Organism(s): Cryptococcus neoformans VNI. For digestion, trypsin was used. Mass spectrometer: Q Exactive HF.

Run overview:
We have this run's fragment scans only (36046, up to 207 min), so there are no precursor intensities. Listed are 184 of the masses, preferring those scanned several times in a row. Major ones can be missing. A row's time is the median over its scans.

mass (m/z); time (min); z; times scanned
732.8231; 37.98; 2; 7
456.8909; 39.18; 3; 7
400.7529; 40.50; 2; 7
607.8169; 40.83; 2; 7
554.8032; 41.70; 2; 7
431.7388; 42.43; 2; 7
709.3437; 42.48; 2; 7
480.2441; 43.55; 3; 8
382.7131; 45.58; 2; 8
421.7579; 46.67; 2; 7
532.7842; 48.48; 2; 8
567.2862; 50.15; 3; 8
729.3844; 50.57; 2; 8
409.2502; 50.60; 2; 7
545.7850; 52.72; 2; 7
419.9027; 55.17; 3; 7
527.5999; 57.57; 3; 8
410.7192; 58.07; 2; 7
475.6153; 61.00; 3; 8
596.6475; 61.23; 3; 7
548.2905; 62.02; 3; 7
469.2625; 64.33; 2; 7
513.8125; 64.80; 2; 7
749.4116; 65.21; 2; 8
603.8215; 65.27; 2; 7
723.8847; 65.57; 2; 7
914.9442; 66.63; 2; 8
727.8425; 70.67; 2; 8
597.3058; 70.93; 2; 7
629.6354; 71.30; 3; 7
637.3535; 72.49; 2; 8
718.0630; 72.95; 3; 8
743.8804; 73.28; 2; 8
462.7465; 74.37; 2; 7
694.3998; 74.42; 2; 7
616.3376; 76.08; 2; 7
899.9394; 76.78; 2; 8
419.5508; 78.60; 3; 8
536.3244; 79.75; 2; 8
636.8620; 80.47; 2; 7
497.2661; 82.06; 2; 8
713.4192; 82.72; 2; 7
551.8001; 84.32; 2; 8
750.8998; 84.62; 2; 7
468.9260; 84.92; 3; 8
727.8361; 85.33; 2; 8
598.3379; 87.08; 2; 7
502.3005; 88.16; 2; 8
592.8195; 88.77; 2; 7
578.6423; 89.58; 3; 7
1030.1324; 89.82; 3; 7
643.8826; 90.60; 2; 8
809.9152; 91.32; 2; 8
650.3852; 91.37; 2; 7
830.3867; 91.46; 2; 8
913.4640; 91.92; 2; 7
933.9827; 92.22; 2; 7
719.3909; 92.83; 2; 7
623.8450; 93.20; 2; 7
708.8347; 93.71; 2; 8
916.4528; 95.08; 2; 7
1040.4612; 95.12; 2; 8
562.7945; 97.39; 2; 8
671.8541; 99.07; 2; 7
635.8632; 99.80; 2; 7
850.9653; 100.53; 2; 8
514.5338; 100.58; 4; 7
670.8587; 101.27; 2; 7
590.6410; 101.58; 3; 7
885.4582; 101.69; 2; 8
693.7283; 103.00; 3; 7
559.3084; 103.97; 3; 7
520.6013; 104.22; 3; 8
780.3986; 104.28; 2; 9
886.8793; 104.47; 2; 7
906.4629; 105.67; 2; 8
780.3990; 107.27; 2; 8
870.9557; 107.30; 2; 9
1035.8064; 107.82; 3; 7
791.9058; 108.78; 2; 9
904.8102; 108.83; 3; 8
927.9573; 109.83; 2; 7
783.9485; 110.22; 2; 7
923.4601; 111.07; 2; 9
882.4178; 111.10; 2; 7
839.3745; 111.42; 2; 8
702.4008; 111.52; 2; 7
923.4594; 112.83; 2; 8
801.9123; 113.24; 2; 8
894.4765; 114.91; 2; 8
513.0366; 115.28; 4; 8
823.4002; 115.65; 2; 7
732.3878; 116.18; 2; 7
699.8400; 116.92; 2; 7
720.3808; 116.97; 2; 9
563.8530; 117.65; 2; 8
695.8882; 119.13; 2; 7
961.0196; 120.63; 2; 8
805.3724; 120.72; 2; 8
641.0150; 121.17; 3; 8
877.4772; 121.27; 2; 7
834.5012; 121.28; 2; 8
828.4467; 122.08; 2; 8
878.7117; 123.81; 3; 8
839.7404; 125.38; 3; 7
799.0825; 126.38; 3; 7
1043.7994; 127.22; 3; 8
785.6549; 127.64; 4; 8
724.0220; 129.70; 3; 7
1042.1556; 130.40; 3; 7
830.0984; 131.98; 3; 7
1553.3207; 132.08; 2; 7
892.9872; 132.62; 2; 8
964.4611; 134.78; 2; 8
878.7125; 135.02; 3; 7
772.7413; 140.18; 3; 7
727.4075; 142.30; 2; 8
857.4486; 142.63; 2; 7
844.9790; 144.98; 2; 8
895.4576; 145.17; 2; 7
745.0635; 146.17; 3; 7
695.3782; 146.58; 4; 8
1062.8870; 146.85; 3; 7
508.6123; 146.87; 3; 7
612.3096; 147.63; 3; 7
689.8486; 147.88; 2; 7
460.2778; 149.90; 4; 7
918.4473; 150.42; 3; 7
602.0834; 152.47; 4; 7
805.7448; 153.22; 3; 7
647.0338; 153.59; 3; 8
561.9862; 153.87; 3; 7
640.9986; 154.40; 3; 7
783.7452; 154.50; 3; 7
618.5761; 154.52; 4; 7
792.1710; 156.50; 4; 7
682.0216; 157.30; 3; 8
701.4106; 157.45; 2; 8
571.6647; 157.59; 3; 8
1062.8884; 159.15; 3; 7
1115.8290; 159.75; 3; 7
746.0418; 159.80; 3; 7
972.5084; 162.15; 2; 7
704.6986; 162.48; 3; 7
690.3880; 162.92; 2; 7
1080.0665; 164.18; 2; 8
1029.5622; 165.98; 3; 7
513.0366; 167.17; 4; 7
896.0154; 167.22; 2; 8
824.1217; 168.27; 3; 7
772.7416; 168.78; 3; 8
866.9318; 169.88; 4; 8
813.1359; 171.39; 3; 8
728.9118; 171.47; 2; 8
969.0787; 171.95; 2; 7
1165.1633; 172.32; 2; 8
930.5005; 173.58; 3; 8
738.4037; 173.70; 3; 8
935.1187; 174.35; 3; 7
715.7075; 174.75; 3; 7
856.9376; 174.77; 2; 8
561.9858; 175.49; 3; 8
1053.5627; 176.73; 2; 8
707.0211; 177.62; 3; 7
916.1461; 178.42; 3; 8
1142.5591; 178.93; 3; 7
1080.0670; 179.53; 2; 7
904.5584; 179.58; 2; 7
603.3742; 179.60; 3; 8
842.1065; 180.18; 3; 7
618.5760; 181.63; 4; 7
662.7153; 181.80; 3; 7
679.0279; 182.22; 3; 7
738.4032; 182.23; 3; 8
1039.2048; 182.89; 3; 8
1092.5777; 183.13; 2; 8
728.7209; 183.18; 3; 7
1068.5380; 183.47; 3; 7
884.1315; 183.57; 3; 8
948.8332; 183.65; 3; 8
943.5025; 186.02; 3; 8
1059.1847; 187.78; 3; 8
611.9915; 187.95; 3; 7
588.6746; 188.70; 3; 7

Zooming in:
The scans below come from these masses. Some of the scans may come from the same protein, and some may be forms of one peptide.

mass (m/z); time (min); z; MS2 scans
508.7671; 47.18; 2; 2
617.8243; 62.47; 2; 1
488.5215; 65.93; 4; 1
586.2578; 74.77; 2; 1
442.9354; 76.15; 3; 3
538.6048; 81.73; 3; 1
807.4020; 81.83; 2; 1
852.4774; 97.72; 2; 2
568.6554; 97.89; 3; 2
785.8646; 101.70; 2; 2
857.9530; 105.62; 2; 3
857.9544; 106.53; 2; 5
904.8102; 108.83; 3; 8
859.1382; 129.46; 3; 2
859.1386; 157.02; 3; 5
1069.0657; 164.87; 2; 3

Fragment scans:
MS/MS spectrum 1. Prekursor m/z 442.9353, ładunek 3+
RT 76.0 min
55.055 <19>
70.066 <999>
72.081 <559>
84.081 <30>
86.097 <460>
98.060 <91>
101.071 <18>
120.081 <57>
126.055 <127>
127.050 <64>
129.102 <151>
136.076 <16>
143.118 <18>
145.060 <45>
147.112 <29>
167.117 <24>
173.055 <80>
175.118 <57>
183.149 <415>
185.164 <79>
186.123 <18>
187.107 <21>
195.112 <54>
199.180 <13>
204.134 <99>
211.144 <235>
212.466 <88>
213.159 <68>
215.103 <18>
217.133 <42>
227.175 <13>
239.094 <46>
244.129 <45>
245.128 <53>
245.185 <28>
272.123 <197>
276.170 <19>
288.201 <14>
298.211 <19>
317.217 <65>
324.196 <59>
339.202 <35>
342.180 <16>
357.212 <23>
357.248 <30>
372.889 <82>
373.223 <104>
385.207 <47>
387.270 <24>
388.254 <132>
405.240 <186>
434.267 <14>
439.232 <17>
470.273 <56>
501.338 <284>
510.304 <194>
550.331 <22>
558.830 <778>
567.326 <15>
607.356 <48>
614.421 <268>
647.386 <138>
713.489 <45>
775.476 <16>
Fragment ions: y1+ +R = 175.118, y2+ +L = 288.201, y3+ +V = 387.270, y4+ +Y = 550.331, y5+ +P = 647.386, y5++ = 324.196, y6+ +K = 775.476, y8++ +PF = 510.304, y9++ +P = 558.830, y9+++ = 372.889, y10++ +P = 607.356, y10+++ = 405.240, b2+ +LP = 211.144, a2+ = 183.149, internal-PP-CO = 167.117, internal-VL-CO = 185.164, internal-PP = 195.112, internal-VL = 213.159, internal-PF-CO = 217.133, internal-PF = 245.128, internal-FK = 276.170, internal-PPF = 342.180, internal-PFK = 373.223, internal-PPPF = 439.232, internal-PPFK = 470.273, internal-PPPFK = 567.326, immonium P = 70.066, immonium V = 72.081, immonium K-NH3 = 84.081, immonium L/I = 86.097, immonium F = 120.081, immonium Y = 136.076
Proposed peptide: LPPPFKPYVLR - secure, 99%
Source protein: Glycogen debranching enzyme (CNAG_04879, J9VS96)

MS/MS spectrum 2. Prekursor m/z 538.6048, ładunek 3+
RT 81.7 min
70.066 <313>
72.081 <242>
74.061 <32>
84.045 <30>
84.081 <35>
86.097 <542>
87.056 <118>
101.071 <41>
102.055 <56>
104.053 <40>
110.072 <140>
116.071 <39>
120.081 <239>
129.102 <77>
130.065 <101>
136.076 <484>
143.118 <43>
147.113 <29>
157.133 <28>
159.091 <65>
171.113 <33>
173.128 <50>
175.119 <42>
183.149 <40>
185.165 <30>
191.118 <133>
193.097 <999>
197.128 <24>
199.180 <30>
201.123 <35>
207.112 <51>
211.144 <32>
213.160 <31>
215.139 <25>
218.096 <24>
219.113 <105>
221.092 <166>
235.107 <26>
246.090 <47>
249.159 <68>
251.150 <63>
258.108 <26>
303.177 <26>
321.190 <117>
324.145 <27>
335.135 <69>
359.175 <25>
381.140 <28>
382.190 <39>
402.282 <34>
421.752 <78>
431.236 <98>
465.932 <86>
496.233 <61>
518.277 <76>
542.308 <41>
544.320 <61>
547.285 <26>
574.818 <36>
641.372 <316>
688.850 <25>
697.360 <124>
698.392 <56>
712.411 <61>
Fragment ions: y1+ +R = 175.119, y2+ +Q = 303.177, y3+ +Q = 431.236, y4+ +L = 544.320, y5+ +P = 641.372, y5++ = 321.190, y6+ +A = 712.411, y8++ +HW = 518.277, y9++ +L = 574.818, y11++ +NM = 697.360, b2+ +GY = 221.092, b3+ +N = 335.135, y11-NH3++ = 688.850, a2+ = 193.097, internal-PL-CO = 183.149, internal-PL = 211.144, internal-NM-CO = 218.096, internal-NM = 246.090, internal-LH = 251.150, internal-HW = 324.145, internal-NML = 359.175, internal-MLH = 382.190, internal-NMLH = 496.233, immonium P = 70.066, immonium Q-NH3 = 84.045, immonium L/I = 86.097, immonium N = 87.056, immonium Q = 101.071, immonium M = 104.053, immonium H = 110.072, immonium Y = 136.076, immonium W = 159.091
Proposed peptide: GYNMLHWAPLQQR - secure, 99%
Source protein: Glycogen debranching enzyme (CNAG_04879, J9VS96)

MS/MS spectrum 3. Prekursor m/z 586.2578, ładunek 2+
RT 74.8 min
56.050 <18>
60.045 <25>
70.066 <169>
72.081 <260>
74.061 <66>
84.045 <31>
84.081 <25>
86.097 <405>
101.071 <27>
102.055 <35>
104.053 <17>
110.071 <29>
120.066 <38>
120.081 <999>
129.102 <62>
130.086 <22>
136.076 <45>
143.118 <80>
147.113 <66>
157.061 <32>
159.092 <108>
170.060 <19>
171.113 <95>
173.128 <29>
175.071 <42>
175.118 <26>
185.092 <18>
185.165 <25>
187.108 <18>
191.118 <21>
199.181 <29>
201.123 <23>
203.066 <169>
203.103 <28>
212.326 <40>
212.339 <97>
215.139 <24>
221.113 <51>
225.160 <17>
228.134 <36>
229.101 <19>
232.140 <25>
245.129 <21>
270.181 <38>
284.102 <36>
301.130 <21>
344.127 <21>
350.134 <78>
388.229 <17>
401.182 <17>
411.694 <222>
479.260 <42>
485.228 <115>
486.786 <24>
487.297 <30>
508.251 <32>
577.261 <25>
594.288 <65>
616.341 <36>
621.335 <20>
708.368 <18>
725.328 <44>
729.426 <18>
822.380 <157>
Fragment ions: y1+ +K = 147.113, y5+ = 479.260, y6+ +D = 594.288, y7+ +M = 725.328, y8+ +P = 822.380, y8++ = 411.694, y9++ +F = 485.228, b2+ +SD = 203.066, b3+ +F = 350.134, y1-H2O+ = 129.102, y1-NH3+ = 130.086, a1+ = 60.045, a2+ = 175.071, internal-PM = 229.101, internal-FP = 245.129, internal-PMD = 344.127, immonium P = 70.066, immonium K-NH3 = 84.081, immonium M = 104.053, immonium F = 120.081
Proposed peptide: SDFPMDGGAFK - secure, 99%
Source protein: Glycogen debranching enzyme (CNAG_04879, J9VS96)

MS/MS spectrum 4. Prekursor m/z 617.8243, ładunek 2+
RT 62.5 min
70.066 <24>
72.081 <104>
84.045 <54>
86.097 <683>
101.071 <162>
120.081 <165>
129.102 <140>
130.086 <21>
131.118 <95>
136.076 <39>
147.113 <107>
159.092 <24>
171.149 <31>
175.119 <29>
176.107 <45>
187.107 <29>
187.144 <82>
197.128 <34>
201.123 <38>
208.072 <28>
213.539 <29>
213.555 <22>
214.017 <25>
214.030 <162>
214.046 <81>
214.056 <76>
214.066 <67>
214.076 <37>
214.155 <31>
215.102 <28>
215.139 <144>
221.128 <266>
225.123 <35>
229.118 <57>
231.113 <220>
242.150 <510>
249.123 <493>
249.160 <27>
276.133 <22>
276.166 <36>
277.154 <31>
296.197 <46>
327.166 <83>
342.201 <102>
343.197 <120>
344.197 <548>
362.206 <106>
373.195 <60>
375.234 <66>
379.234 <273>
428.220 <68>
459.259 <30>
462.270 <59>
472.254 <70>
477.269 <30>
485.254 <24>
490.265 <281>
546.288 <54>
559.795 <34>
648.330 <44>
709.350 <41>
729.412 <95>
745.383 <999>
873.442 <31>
Fragment ions: y1+ +R = 175.119, y2+ +T = 276.166, y3+ +V = 375.234, y6+ +GTD = 648.330, y7++ +P = 373.195, y8+ +Q = 873.442, b2+ +FT = 249.123, b3+ +L = 362.206, b4+ +Q = 490.265, b7+ +PGT = 745.383, y8-H2O++ = 428.220, y9-NH3++ = 485.254, b2-H2O+ = 231.113, b3-H2O+ = 344.197, b4-H2O+ = 472.254, a2+ = 221.128, a4+ = 462.270, internal-DV-CO = 187.107, internal-TL-CO = 187.144, internal-TL-H2O = 197.128, internal-VT = 201.123, internal-LQ-CO = 214.155, internal-DV = 215.102, internal-TL = 215.139, internal-LQ = 242.150, internal-TLQ = 343.197, immonium P = 70.066, immonium V = 72.081, immonium Q-NH3 = 84.045, immonium L/I = 86.097, immonium Q = 101.071, immonium F = 120.081
Proposed peptide: FTLQPGTDVTR - secure, 99%
Source protein: Glycogen debranching enzyme (CNAG_04879, J9VS96)

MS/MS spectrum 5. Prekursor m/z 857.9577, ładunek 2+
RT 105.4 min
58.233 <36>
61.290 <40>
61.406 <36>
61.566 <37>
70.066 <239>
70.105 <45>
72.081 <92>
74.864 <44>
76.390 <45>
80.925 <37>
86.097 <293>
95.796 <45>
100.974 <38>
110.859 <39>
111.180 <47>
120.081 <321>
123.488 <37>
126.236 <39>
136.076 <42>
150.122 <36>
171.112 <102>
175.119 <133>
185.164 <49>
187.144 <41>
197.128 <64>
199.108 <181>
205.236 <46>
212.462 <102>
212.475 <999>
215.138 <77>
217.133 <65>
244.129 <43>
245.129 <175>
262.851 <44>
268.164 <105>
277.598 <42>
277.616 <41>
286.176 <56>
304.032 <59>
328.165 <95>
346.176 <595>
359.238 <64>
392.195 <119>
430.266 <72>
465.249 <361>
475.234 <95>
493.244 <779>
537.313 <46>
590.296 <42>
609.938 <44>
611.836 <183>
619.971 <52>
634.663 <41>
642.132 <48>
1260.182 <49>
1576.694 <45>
Fragment ions: y12++ = 611.836, b2+ +TP = 199.108, b3+ +F = 346.176, b4+ +F = 493.244, b5+ +P = 590.296, b3-H2O+ = 328.165, b4-H2O+ = 475.234, a2+ = 171.112, a4+ = 465.249, internal-IT-CO = 187.144, internal-IT-H2O = 197.128, internal-IT = 215.138, internal-PF-CO = 217.133, internal-PF = 245.129, internal-GPL = 268.164, internal-PFF = 392.195, immonium P = 70.066, immonium L/I = 86.097, immonium F = 120.081
Proposed peptide: TPFFPPDTPITSGPLK - probable, 90%
Source protein: Glycogen debranching enzyme (CNAG_04879, J9VS96)

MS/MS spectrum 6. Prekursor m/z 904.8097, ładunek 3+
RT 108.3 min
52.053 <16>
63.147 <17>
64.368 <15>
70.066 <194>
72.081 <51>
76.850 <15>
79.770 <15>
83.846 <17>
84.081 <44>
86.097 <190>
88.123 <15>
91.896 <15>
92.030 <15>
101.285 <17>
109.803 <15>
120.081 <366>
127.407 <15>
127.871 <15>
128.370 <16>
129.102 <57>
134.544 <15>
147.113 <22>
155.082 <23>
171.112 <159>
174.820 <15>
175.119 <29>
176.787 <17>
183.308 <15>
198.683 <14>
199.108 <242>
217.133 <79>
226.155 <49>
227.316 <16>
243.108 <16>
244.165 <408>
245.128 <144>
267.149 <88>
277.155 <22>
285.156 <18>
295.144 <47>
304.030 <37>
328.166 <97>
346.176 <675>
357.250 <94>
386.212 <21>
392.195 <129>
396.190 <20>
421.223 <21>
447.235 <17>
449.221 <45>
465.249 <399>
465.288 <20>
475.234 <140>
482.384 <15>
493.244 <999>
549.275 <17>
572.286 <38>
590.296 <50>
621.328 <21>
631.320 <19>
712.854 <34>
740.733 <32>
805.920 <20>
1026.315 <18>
Relative to scan 5, this peptide measures about 997.51 Da heavier. Shared peaks include scan 5's b2+, b3+, b4+ and b5+.
Fragment ions: y1+ +K = 147.113, y2+ +P = 244.165, y3+ +L = 357.250, b2+ +TP = 199.108, b3+ +F = 346.176, b4+ +F = 493.244, b5+ +P = 590.296, y1-H2O+ = 129.102, y2-H2O+ = 226.155, b3-H2O+ = 328.166, b4-H2O+ = 475.234, b5-H2O+ = 572.286, a2+ = 171.112, a4+ = 465.249, internal-GP = 155.082, internal-PF-CO = 217.133, internal-PF = 245.128, internal-FF-CO = 267.149, internal-FF = 295.144, internal-PFF = 392.195, internal-PPDTPI = 621.328, immonium P = 70.066, immonium K-NH3 = 84.081, immonium L/I = 86.097, immonium F = 120.081
Proposed peptide: TPFFPPDTPITSGPLKDESSGAILPK - probable, 90%
Source protein: Glycogen debranching enzyme (CNAG_04879, J9VS96)

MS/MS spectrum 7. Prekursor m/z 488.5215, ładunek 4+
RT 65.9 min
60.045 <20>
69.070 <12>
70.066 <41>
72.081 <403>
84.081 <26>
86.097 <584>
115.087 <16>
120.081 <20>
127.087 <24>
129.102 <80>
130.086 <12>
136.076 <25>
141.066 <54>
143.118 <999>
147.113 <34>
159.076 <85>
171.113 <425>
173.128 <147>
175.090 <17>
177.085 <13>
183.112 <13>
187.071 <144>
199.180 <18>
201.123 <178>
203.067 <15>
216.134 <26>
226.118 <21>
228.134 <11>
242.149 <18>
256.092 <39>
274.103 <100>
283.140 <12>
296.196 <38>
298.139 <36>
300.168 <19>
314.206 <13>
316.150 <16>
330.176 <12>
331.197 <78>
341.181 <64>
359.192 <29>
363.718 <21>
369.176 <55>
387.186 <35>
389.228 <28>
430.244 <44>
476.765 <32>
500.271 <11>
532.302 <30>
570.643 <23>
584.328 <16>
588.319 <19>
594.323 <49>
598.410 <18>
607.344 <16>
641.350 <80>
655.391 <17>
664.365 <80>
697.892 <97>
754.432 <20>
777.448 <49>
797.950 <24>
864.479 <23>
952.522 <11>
Fragment ions: y1+ +K = 147.113, y3+ +PW = 430.244, y5+ +PK = 655.391, y6++ +A = 363.718, y8+ +PE = 952.522, y8++ = 476.765, y10++ +SK = 584.328, y11++ +N = 641.350, y12++ +L = 697.892, y13++ +L = 754.432, y14++ +S = 797.950, y14+++ = 532.302, y15+++ +D = 570.643, y16+++ +A = 594.323, b2+ +AV = 171.113, b3+ +A = 242.149, b10++ = 500.271, y1-H2O+ = 129.102, y1-NH3+ = 130.086, a2+ = 143.118, internal-AD-CO = 159.076, internal-SL-CO = 173.128, internal-SL-H2O = 183.112, internal-AD = 187.071, internal-SL = 201.123, internal-DS = 203.067, internal-SK = 216.134, internal-LN = 228.134, internal-ADS-H2O = 256.092, internal-ADS = 274.103, internal-SLL-H2O = 296.196, internal-PEA = 298.139, internal-SLL = 314.206, internal-DSL = 316.150, internal-NSK = 330.176, internal-ADSL = 387.186, immonium S = 60.045, immonium P = 70.066, immonium V = 72.081, immonium K-NH3 = 84.081, immonium L/I = 86.097
Proposed peptide: AVADSLLNSKPEAPKPWK - secure, 99%
Source protein: Glycogen debranching enzyme (CNAG_04879, J9VS96)

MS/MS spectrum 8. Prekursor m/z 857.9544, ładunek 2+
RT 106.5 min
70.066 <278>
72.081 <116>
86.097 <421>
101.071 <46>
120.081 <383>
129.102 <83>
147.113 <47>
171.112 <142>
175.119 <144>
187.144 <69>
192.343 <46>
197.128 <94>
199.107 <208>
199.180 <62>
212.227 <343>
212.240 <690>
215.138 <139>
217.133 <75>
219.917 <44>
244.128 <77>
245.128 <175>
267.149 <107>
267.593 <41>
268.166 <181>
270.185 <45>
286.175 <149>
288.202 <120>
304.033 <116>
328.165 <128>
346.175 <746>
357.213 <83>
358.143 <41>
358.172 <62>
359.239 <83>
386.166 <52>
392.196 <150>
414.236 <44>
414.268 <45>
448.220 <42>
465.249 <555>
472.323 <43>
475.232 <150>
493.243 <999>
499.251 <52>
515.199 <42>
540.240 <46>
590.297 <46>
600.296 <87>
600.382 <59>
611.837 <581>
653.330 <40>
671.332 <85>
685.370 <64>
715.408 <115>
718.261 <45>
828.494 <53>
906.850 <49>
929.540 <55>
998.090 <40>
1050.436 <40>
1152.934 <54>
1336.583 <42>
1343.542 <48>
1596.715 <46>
The same precursor as scan 5. Recurring here: that scan's b2+, b3+, b4+, b5+ and y12++.
Fragment ions: y1+ +K = 147.113, y4+ +GPL = 414.268, y12++ = 611.837, y13++ +F = 685.370, b2+ +TP = 199.107, b3+ +F = 346.175, b4+ +F = 493.243, b5+ +P = 590.297, y1-H2O+ = 129.102, b3-H2O+ = 328.165, b4-H2O+ = 475.232, a2+ = 171.112, a4+ = 465.249, internal-IT-CO = 187.144, internal-IT-H2O = 197.128, internal-IT = 215.138, internal-PF-CO = 217.133, internal-PF = 245.128, internal-GPL = 268.166, internal-PFF = 392.196, immonium P = 70.066, immonium L/I = 86.097, immonium F = 120.081
Proposed peptide: TPFFPPDTPITSGPLK - probable, 90%
Source protein: Glycogen debranching enzyme (CNAG_04879, J9VS96)

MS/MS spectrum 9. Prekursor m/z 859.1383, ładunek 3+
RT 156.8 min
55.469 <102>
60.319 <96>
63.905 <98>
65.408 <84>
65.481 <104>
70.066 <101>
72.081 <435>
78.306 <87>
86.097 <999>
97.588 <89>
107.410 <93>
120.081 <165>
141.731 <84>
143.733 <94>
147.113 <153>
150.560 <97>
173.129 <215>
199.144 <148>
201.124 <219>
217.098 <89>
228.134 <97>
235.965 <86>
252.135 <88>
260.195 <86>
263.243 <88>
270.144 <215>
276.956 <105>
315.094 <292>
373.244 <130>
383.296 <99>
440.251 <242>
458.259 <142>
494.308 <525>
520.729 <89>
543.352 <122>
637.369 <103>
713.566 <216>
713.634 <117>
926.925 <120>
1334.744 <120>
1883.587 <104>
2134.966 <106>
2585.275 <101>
Fragment ions: y1+ +K = 147.113, y2+ +I = 260.195, y4+ +PH = 494.308, b2+ +LS = 201.124, b5+ +SLG = 458.259, b3-H2O+ = 270.144, b5-H2O+ = 440.251, a2+ = 173.129, internal-NL = 228.134, immonium P = 70.066, immonium L/I = 86.097
Proposed peptide: LSSLGLPTNLESESDLQALIPHIK - uncertain, 60%
Source protein: Glycogen debranching enzyme (CNAG_04879, J9VS96), if the peptide is right

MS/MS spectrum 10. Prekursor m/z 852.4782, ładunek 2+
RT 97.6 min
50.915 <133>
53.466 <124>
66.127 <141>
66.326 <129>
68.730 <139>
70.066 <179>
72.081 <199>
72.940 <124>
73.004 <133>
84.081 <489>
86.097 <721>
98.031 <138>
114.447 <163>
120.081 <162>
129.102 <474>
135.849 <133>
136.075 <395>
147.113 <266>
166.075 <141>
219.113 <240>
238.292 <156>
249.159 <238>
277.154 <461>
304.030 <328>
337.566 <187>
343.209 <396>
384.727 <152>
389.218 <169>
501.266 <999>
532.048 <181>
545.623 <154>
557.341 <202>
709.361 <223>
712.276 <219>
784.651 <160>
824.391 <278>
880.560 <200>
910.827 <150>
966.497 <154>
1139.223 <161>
Fragment ions: y3+ +PAR = 343.209, y5+ +TL = 557.341, y8+ +PII = 880.560, b6+ = 709.361, b7+ +D = 824.391, immonium P = 70.066, immonium V = 72.081, immonium K-NH3 = 84.081, immonium L/I = 86.097, immonium F = 120.081, immonium Y = 136.075
Proposed peptide: KGYFNVDPIITLPAR - probable, 90%
Source protein: Glycogen debranching enzyme (CNAG_04879, J9VS96)

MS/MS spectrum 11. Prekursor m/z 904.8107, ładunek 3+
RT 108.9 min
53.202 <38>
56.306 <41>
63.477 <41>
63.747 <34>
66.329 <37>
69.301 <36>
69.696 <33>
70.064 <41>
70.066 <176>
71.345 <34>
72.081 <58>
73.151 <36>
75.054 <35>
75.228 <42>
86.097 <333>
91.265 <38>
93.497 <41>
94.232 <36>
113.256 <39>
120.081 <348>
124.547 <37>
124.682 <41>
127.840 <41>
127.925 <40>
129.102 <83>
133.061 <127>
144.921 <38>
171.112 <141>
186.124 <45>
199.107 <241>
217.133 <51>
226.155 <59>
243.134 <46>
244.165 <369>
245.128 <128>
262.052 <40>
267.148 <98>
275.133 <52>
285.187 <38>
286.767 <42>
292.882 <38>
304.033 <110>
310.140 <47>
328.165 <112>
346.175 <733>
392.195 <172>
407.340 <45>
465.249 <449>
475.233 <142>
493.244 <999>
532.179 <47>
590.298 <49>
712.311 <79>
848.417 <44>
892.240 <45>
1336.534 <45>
The same precursor as scan 6. The peaks in common include that scan's b2+, b3+, b4+, b5+ and y2+.
Fragment ions: y2+ +PK = 244.165, b2+ +TP = 199.107, b3+ +F = 346.175, b4+ +F = 493.244, b5+ +P = 590.298, y1-H2O+ = 129.102, y2-H2O+ = 226.155, b3-H2O+ = 328.165, b4-H2O+ = 475.233, a2+ = 171.112, a4+ = 465.249, internal-PF-CO = 217.133, internal-PF = 245.128, internal-PPD = 310.140, internal-PFF = 392.195, immonium P = 70.066, immonium L/I = 86.097, immonium F = 120.081
Proposed peptide: TPFFPPDTPITSGPLKDESSGAILPK - uncertain, 60%
Source protein: Glycogen debranching enzyme (CNAG_04879, J9VS96), if the peptide is right

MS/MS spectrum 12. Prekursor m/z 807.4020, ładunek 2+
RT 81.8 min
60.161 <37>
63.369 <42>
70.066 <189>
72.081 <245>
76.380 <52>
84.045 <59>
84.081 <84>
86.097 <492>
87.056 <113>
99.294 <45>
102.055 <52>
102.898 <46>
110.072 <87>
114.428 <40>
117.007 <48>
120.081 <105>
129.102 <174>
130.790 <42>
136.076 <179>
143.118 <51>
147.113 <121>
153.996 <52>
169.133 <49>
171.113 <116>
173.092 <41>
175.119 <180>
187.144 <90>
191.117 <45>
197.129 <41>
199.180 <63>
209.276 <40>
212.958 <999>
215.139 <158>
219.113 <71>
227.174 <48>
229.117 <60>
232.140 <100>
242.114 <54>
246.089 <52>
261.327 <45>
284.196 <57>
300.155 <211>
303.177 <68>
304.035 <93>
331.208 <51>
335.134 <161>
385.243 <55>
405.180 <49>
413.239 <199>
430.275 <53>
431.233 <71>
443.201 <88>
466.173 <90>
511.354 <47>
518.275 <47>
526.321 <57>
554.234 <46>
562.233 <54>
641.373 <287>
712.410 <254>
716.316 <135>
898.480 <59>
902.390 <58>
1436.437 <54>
The same neutral mass as scan 2, in a different charge state and at about the same time. Shared peaks include scan 2's b3+, y1+, y2+, y3+, y5+, y6+ and y8++.
Fragment ions: y1+ +R = 175.119, y2+ +Q = 303.177, y3+ +Q = 431.233, y5+ +PL = 641.373, y6+ +A = 712.410, y7+ +W = 898.480, y8++ +H = 518.275, b3+ +GYN = 335.134, b4+ +M = 466.173, b6+ +LH = 716.316, b7+ +W = 902.390, b5-NH3+ = 562.233, immonium P = 70.066, immonium Q-NH3 = 84.045, immonium L/I = 86.097, immonium N = 87.056, immonium H = 110.072, immonium Y = 136.076
Proposed peptide: GYNMLHWAPLQQR - secure, 99%
Source protein: Glycogen debranching enzyme (CNAG_04879, J9VS96)

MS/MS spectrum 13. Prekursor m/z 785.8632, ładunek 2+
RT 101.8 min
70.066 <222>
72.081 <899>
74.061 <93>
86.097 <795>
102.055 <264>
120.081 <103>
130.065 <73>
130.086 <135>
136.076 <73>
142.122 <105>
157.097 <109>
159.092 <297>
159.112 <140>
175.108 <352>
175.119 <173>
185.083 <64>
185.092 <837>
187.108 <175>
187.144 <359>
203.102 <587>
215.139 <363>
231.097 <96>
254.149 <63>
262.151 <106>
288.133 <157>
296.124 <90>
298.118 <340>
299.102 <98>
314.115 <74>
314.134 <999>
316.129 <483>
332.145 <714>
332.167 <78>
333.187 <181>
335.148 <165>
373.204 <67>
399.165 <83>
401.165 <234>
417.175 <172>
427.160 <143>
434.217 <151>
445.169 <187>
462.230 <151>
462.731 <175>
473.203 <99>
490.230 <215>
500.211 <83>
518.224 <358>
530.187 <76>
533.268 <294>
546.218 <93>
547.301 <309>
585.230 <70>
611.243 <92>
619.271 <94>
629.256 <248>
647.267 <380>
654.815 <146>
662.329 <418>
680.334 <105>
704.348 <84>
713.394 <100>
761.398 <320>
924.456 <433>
Fragment ions: y1+ +R = 175.119, y2+ +S = 262.151, y3+ +A = 333.187, y4+ +E = 462.230, y5+ +A = 533.268, y6+ +F = 680.334, y8+ +PF = 924.456, y8++ = 462.731, b2+ +TT = 203.102, b3+ +E = 332.145, b4+ +W = 518.224, b5+ +E = 647.267, y6-H2O+ = 662.329, b2-H2O+ = 185.092, b3-H2O+ = 314.134, b4-H2O+ = 500.211, b5-H2O+ = 629.256, a1+ = 74.061, a2+ = 175.108, a4+ = 490.230, a5+ = 619.271, internal-TE = 231.097, internal-EW-CO = 288.133, internal-EW-H2O = 298.118, internal-EW = 316.129, internal-TEW-H2O = 399.165, internal-TEW = 417.175, internal-EWE-H2O = 427.160, internal-EWE = 445.169, internal-TEWE = 546.218, immonium P = 70.066, immonium E = 102.055, immonium F = 120.081, immonium W = 159.092
Proposed peptide: TTEWEPFFAEASR - secure, 99%
Source protein: Glycogen debranching enzyme (CNAG_04879, J9VS96)

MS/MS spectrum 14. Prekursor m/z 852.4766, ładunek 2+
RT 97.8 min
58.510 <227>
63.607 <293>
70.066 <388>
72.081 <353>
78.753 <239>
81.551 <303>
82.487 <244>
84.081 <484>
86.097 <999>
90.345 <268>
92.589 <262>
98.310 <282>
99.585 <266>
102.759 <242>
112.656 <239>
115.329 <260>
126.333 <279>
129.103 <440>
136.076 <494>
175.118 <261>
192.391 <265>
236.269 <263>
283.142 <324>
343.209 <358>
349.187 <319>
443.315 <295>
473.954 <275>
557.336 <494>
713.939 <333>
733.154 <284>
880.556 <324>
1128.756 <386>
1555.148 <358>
Same precursor as scan 10 and at about the same time. The peaks in common include that scan's y3+, y5+ and y8+.
Fragment ions: y1+ +R = 175.118, y3+ +PA = 343.209, y5+ +TL = 557.336, y8+ +PII = 880.556, b3+ +KGY = 349.187, immonium P = 70.066, immonium V = 72.081, immonium K-NH3 = 84.081, immonium L/I = 86.097, immonium Y = 136.076
Proposed peptide: KGYFNVDPIITLPAR - probable, 90%
Source protein: Glycogen debranching enzyme (CNAG_04879, J9VS96)

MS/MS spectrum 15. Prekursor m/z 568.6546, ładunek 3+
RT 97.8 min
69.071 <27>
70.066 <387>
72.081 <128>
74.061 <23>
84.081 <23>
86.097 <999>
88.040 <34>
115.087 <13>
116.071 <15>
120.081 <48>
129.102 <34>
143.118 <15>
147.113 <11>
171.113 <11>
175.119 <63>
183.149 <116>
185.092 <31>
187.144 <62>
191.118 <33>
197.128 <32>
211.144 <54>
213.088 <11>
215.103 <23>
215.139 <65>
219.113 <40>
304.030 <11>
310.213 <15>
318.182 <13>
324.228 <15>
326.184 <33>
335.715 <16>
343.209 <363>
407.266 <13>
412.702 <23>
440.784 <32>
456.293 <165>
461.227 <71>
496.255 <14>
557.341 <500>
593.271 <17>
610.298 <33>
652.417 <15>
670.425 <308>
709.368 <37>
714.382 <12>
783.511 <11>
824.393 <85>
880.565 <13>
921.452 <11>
Same neutral mass as scan 10, in a different charge state and at about the same time. Recurring here: scan 10's b6+, b7+, y3+, y5+ and y8+.
Fragment ions: y1+ +R = 175.119, y3+ +PA = 343.209, y4+ +L = 456.293, y5+ +T = 557.341, y6+ +I = 670.425, y6++ = 335.715, y7+ +I = 783.511, y8+ +P = 880.565, y8++ = 440.784, b4+ = 496.255, b5+ +N = 610.298, b6+ +V = 709.368, b7+ +D = 824.393, b7++ = 412.702, b8+ +P = 921.452, b8++ = 461.227, y3-NH3+ = 326.184, y6-H2O+ = 652.417, b5-NH3+ = 593.271, internal-PI-CO = 183.149, internal-DP-CO = 185.092, internal-IT-CO = 187.144, internal-IT-H2O = 197.128, internal-PI = 211.144, internal-DP = 213.088, internal-VD = 215.103, internal-IT = 215.139, internal-PII = 324.228, immonium P = 70.066, immonium V = 72.081, immonium T = 74.061, immonium K-NH3 = 84.081, immonium L/I = 86.097, immonium D = 88.040, immonium F = 120.081
Proposed peptide: KGYFNVDPIITLPAR - secure, 99%
Source protein: Glycogen debranching enzyme (CNAG_04879, J9VS96)

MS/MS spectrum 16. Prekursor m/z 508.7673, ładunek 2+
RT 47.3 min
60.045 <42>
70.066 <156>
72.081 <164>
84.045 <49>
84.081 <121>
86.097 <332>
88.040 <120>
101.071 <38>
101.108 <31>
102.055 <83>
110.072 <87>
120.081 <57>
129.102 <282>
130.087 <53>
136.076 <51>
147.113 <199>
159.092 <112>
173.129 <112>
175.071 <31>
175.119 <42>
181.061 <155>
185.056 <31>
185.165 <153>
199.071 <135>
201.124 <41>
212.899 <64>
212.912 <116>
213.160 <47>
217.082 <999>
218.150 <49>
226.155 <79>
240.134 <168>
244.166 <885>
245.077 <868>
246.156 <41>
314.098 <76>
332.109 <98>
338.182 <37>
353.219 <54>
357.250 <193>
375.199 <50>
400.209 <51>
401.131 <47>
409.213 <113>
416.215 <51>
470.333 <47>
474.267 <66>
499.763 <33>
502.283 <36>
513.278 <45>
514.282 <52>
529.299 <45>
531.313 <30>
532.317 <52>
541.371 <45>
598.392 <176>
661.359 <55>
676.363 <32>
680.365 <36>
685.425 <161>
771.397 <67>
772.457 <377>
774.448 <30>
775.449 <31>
Against scan 6, this peptide measures about 1695.89 Da lighter. Recurring here: scan 6's y1+, y2+ and y3+.
Fragment ions: y1+ +K = 147.113, y2+ +P = 244.166, y3+ +L = 357.250, y4+ +I = 470.333, y5+ +A = 541.371, y6+ +G = 598.392, y7+ +S = 685.425, y8+ +S = 772.457, b2+ +DE = 245.077, b3+ +S = 332.109, y1-H2O+ = 129.102, y1-NH3+ = 130.087, y2-H2O+ = 226.155, b3-H2O+ = 314.098, b4-H2O+ = 401.131, a1+ = 88.040, a2+ = 217.082, precursor-H2O++ = 499.763, internal-SS = 175.071, immonium S = 60.045, immonium P = 70.066, immonium E-H2O = 84.045, immonium K-NH3 = 84.081, immonium L/I = 86.097, immonium K = 101.108, immonium E = 102.055
Proposed peptide: DESSGAILPK - secure, 99%
Source protein: Glycogen debranching enzyme (CNAG_04879, J9VS96)

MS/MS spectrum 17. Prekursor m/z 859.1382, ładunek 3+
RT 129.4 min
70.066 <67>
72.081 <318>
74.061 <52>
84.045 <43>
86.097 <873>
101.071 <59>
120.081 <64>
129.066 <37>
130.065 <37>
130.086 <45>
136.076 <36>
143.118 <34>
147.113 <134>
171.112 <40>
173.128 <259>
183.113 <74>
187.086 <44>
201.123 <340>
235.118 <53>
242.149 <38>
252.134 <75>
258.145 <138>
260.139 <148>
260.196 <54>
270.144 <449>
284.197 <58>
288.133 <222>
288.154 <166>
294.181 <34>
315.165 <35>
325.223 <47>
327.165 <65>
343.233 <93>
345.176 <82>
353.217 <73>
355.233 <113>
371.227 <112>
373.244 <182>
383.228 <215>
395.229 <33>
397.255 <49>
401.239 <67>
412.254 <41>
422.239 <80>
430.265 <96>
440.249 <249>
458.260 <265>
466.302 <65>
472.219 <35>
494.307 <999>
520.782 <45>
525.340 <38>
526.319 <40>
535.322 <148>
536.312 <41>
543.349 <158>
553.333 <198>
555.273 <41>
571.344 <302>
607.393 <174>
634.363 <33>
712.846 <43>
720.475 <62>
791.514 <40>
Fragment ions: y1+ +K = 147.113, y1++ = 74.061, y2+ +I = 260.196, y3+ +H = 397.255, y4+ +P = 494.307, y5+ +I = 607.393, y6+ +L = 720.475, y7+ +A = 791.514, b2+ +LS = 201.123, b3+ +S = 288.154, b4+ +L = 401.239, b5+ +G = 458.260, b6+ +L = 571.344, y1-NH3+ = 130.086, b2-H2O+ = 183.113, b3-H2O+ = 270.144, b4-H2O+ = 383.228, b5-H2O+ = 440.249, b6-H2O+ = 553.333, a2+ = 173.128, a4+ = 373.244, a5+ = 430.265, a6+ = 543.349, internal-LG-CO = 143.118, internal-LG = 171.112, internal-PH = 235.118, internal-LQ = 242.149, internal-SLG = 258.145, internal-LGL = 284.197, internal-SSLG = 345.176, internal-SLGL = 371.227, internal-PTNLE = 555.273, immonium P = 70.066, immonium E-H2O = 84.045, immonium L/I = 86.097, immonium Q = 101.071
Proposed peptide: LSSLGLPTNLESESDLQALIPHIK - secure, 99%
Source protein: Glycogen debranching enzyme (CNAG_04879, J9VS96)

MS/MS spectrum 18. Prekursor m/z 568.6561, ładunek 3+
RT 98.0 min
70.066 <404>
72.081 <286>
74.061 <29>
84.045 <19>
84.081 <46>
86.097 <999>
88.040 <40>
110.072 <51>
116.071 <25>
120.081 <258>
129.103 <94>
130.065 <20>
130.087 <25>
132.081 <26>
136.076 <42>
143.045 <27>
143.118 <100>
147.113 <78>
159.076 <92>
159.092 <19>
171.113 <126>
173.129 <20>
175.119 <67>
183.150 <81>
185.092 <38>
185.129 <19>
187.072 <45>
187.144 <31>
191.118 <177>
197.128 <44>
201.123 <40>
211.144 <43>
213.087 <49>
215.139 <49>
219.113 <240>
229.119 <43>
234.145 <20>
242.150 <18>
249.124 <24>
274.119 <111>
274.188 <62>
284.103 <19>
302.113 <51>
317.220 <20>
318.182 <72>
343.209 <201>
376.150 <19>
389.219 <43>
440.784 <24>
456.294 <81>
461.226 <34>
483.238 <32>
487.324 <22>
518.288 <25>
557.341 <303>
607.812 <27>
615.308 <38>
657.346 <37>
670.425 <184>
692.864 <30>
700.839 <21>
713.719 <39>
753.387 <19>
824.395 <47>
The same precursor as scan 15 and at about the same time. Shared peaks include that scan's b7+, b8++, y1+, y3+, y4+, y5+, y6+ and y8++.
Fragment ions: y1+ +R = 175.119, y3+ +PA = 343.209, y4+ +L = 456.294, y5+ +T = 557.341, y6+ +I = 670.425, y8++ +PI = 440.784, b7+ = 824.395, b8++ +P = 461.226, internal-PI-CO = 183.150, internal-DP-CO = 185.092, internal-IT-CO = 187.144, internal-IT-H2O = 197.128, internal-PI = 211.144, internal-DP = 213.087, internal-IT = 215.139, immonium P = 70.066, immonium V = 72.081, immonium T = 74.061, immonium K-NH3 = 84.081, immonium L/I = 86.097, immonium D = 88.040, immonium F = 120.081, immonium Y = 136.076
Proposed peptide: KGYFNVDPIITLPAR - secure, 99%
Source protein: Glycogen debranching enzyme (CNAG_04879, J9VS96)

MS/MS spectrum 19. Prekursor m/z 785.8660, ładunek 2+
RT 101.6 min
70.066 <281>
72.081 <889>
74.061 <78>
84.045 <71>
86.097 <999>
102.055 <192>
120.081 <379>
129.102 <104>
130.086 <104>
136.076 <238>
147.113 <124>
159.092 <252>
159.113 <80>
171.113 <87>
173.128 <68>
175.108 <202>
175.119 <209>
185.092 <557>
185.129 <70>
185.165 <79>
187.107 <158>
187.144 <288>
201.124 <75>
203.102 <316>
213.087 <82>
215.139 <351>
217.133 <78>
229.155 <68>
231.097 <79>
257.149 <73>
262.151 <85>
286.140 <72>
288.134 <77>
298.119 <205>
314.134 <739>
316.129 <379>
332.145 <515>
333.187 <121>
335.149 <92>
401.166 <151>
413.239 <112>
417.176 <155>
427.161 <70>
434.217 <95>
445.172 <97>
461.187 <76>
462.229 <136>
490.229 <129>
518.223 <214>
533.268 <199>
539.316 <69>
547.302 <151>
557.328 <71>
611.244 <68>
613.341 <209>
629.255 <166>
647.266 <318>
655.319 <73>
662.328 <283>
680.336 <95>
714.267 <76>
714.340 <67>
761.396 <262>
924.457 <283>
The same precursor as scan 13 and at about the same time. The peaks in common include scan 13's b5+, y1+, y2+, y3+, y4+, y5+, y6+ and y8+.
Fragment ions: y1+ +R = 175.119, y2+ +S = 262.151, y3+ +A = 333.187, y4+ +E = 462.229, y5+ +A = 533.268, y6+ +F = 680.336, y8+ +PF = 924.457, b2+ +TT = 203.102, b3+ +E = 332.145, b4+ +W = 518.223, b5+ +E = 647.266, y6-H2O+ = 662.328, b2-H2O+ = 185.092, b3-H2O+ = 314.134, b5-H2O+ = 629.255, a1+ = 74.061, a2+ = 175.108, a4+ = 490.229, internal-TE-H2O = 213.087, internal-TE = 231.097, internal-EW-CO = 288.134, internal-EW-H2O = 298.119, internal-EW = 316.129, internal-TEW = 417.176, internal-EWE-H2O = 427.161, internal-EWE = 445.172, immonium P = 70.066, immonium E-H2O = 84.045, immonium E = 102.055, immonium F = 120.081, immonium W = 159.092
Proposed peptide: TTEWEPFFAEASR - secure, 99%
Source protein: Glycogen debranching enzyme (CNAG_04879, J9VS96)

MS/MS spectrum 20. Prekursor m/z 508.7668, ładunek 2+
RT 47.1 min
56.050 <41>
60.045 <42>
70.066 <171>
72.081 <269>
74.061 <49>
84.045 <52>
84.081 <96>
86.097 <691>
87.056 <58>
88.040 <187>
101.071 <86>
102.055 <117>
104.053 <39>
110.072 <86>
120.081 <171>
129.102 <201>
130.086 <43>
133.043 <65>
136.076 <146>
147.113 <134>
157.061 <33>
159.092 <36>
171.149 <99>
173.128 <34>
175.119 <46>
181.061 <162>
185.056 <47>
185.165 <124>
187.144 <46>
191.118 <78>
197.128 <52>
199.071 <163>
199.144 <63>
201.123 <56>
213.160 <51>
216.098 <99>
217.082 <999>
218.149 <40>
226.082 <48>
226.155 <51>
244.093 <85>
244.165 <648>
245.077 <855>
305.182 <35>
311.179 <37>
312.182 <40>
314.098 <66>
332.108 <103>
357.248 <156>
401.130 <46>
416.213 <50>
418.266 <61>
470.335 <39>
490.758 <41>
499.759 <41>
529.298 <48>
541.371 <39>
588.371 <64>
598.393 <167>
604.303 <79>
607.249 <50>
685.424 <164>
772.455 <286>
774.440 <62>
Same precursor as scan 16 and at about the same time. Shared peaks include that scan's y1+, y2+, y3+, y4+, y5+, y6+, y7+ and y8+.
Fragment ions: y1+ +K = 147.113, y2+ +P = 244.165, y3+ +L = 357.248, y4+ +I = 470.335, y5+ +A = 541.371, y6+ +G = 598.393, y7+ +S = 685.424, y8+ +S = 772.455, b2+ +DE = 245.077, b3+ +S = 332.108, y1-H2O+ = 129.102, y1-NH3+ = 130.086, y2-H2O+ = 226.155, b3-H2O+ = 314.098, b4-H2O+ = 401.130, a1+ = 88.040, a2+ = 217.082, precursor-H2O++ = 499.759, internal-SGA = 216.098, immonium S = 60.045, immonium P = 70.066, immonium E-H2O = 84.045, immonium K-NH3 = 84.081, immonium L/I = 86.097, immonium E = 102.055
Proposed peptide: DESSGAILPK - secure, 99%
Source protein: Glycogen debranching enzyme (CNAG_04879, J9VS96)

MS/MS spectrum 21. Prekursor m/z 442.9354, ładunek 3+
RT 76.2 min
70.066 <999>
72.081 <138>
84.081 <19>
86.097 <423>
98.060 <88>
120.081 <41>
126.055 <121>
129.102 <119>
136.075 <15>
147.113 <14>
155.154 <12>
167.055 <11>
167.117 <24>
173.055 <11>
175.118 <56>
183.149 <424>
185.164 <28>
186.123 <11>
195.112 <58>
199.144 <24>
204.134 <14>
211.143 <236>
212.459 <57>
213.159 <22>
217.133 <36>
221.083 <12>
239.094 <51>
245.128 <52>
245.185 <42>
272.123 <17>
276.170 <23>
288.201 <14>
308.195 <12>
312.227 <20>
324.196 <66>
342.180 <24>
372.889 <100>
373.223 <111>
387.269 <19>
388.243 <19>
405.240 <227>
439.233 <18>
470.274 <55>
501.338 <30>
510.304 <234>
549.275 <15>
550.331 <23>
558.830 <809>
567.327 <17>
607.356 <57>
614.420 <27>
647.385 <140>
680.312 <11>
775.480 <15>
The same precursor as scan 1 and at about the same time. The peaks in common include that scan's y5+, y5++, y6+, y8++, y9++, y9+++, y10++ and y10+++.
Fragment ions: y1+ +R = 175.118, y2+ +L = 288.201, y3+ +V = 387.269, y4+ +Y = 550.331, y5+ +P = 647.385, y5++ = 324.196, y6+ +K = 775.480, y6++ = 388.243, y8++ +PF = 510.304, y9++ +P = 558.830, y9+++ = 372.889, y10++ +P = 607.356, y10+++ = 405.240, b2+ +LP = 211.143, b3+ +P = 308.195, a2+ = 183.149, internal-PP-CO = 167.117, internal-VL-CO = 185.164, internal-PP = 195.112, internal-VL = 213.159, internal-PF-CO = 217.133, internal-PF = 245.128, internal-FK = 276.170, internal-PPF = 342.180, internal-PFK = 373.223, internal-PPPF = 439.233, internal-PPFK = 470.274, internal-PPPFK = 567.327, immonium P = 70.066, immonium V = 72.081, immonium K-NH3 = 84.081, immonium L/I = 86.097, immonium F = 120.081, immonium Y = 136.075
Proposed peptide: LPPPFKPYVLR - secure, 99%
Source protein: Glycogen debranching enzyme (CNAG_04879, J9VS96)

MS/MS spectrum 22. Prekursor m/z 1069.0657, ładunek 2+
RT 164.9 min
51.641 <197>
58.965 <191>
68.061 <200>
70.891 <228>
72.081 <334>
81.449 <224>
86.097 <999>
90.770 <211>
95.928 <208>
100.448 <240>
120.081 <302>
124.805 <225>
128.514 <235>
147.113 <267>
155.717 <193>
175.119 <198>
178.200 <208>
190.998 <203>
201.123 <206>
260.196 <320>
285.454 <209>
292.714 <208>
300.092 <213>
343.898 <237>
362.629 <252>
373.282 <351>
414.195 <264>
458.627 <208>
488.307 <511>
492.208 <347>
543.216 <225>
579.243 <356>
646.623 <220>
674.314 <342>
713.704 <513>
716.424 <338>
Fragment ions: y1+ +K = 147.113, y2+ +L = 260.196, y3+ +L = 373.282, y4+ +D = 488.307, y6+ +DI = 716.424, b5+ = 492.208, b6+ +S = 579.243, b7-H2O+ = 674.314, internal-SI = 201.123, immonium V = 72.081, immonium L/I = 86.097, immonium F = 120.081
Proposed peptide: SGSPYSIQNQLVFDIDLLK - probable, 90%
Source protein: Glycogen debranching enzyme (CNAG_04879, J9VS96)

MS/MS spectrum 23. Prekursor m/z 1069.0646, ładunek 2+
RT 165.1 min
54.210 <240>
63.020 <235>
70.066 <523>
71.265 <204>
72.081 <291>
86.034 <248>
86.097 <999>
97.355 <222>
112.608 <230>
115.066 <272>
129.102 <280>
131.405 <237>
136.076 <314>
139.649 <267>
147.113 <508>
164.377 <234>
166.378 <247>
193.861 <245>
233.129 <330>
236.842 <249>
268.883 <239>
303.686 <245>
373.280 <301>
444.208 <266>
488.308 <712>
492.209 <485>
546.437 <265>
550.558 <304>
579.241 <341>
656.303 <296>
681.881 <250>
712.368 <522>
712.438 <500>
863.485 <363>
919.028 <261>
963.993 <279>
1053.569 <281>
Same precursor as scan 22 and at about the same time. The peaks in common include that scan's b5+, b6+, y1+, y3+ and y4+.
Fragment ions: y1+ +K = 147.113, y3+ +LL = 373.280, y4+ +D = 488.308, y7+ +FDI = 863.485, b5+ = 492.209, b6+ +S = 579.241, y1-H2O+ = 129.102, immonium P = 70.066, immonium V = 72.081, immonium L/I = 86.097, immonium Y = 136.076
Proposed peptide: SGSPYSIQNQLVFDIDLLK - probable, 90%
Source protein: Glycogen debranching enzyme (CNAG_04879, J9VS96)

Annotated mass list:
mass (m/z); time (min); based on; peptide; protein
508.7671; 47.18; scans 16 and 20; DESSGAILPK; Glycogen debranching enzyme (J9VS96)
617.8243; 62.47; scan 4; FTLQPGTDVTR; Glycogen debranching enzyme (J9VS96)
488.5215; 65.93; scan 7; AVADSLLNSKPEAPKPWK; Glycogen debranching enzyme (J9VS96)
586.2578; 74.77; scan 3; SDFPMDGGAFK; Glycogen debranching enzyme (J9VS96)
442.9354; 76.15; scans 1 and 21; LPPPFKPYVLR; Glycogen debranching enzyme (J9VS96)
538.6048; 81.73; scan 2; GYNMLHWAPLQQR; Glycogen debranching enzyme (J9VS96)
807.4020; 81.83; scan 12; GYNMLHWAPLQQR; Glycogen debranching enzyme (J9VS96)
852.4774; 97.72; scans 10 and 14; KGYFNVDPIITLPAR; Glycogen debranching enzyme (J9VS96)
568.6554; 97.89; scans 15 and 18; KGYFNVDPIITLPAR; Glycogen debranching enzyme (J9VS96)
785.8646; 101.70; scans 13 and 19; TTEWEPFFAEASR; Glycogen debranching enzyme (J9VS96)
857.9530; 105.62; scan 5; TPFFPPDTPITSGPLK; Glycogen debranching enzyme (J9VS96)
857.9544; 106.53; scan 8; TPFFPPDTPITSGPLK; Glycogen debranching enzyme (J9VS96)
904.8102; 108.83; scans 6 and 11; TPFFPPDTPITSGPLKDESSGAILPK; Glycogen debranching enzyme (J9VS96)
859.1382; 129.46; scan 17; LSSLGLPTNLESESDLQALIPHIK; Glycogen debranching enzyme (J9VS96)
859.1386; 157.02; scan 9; LSSLGLPTNLESESDLQALIPHIK (uncertain); Glycogen debranching enzyme (J9VS96), if the peptide is right
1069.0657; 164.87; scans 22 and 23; SGSPYSIQNQLVFDIDLLK; Glycogen debranching enzyme (J9VS96)

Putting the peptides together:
- Scans 1, 2, 3, 4, 5, 6, 7, 8, 10, 12, 13, 14, 15, 16, 17, 18, 19, 20, 21, 22 and 23: 12 peptides of Glycogen debranching enzyme (CNAG_04879, J9VS96). These scans cover residues 71-92, 98-108, 156-196, 218-230, 232-244, 247-265, 341-364 and 386-403 of its 1593 residues. Scans 9 and 11 may belong here too.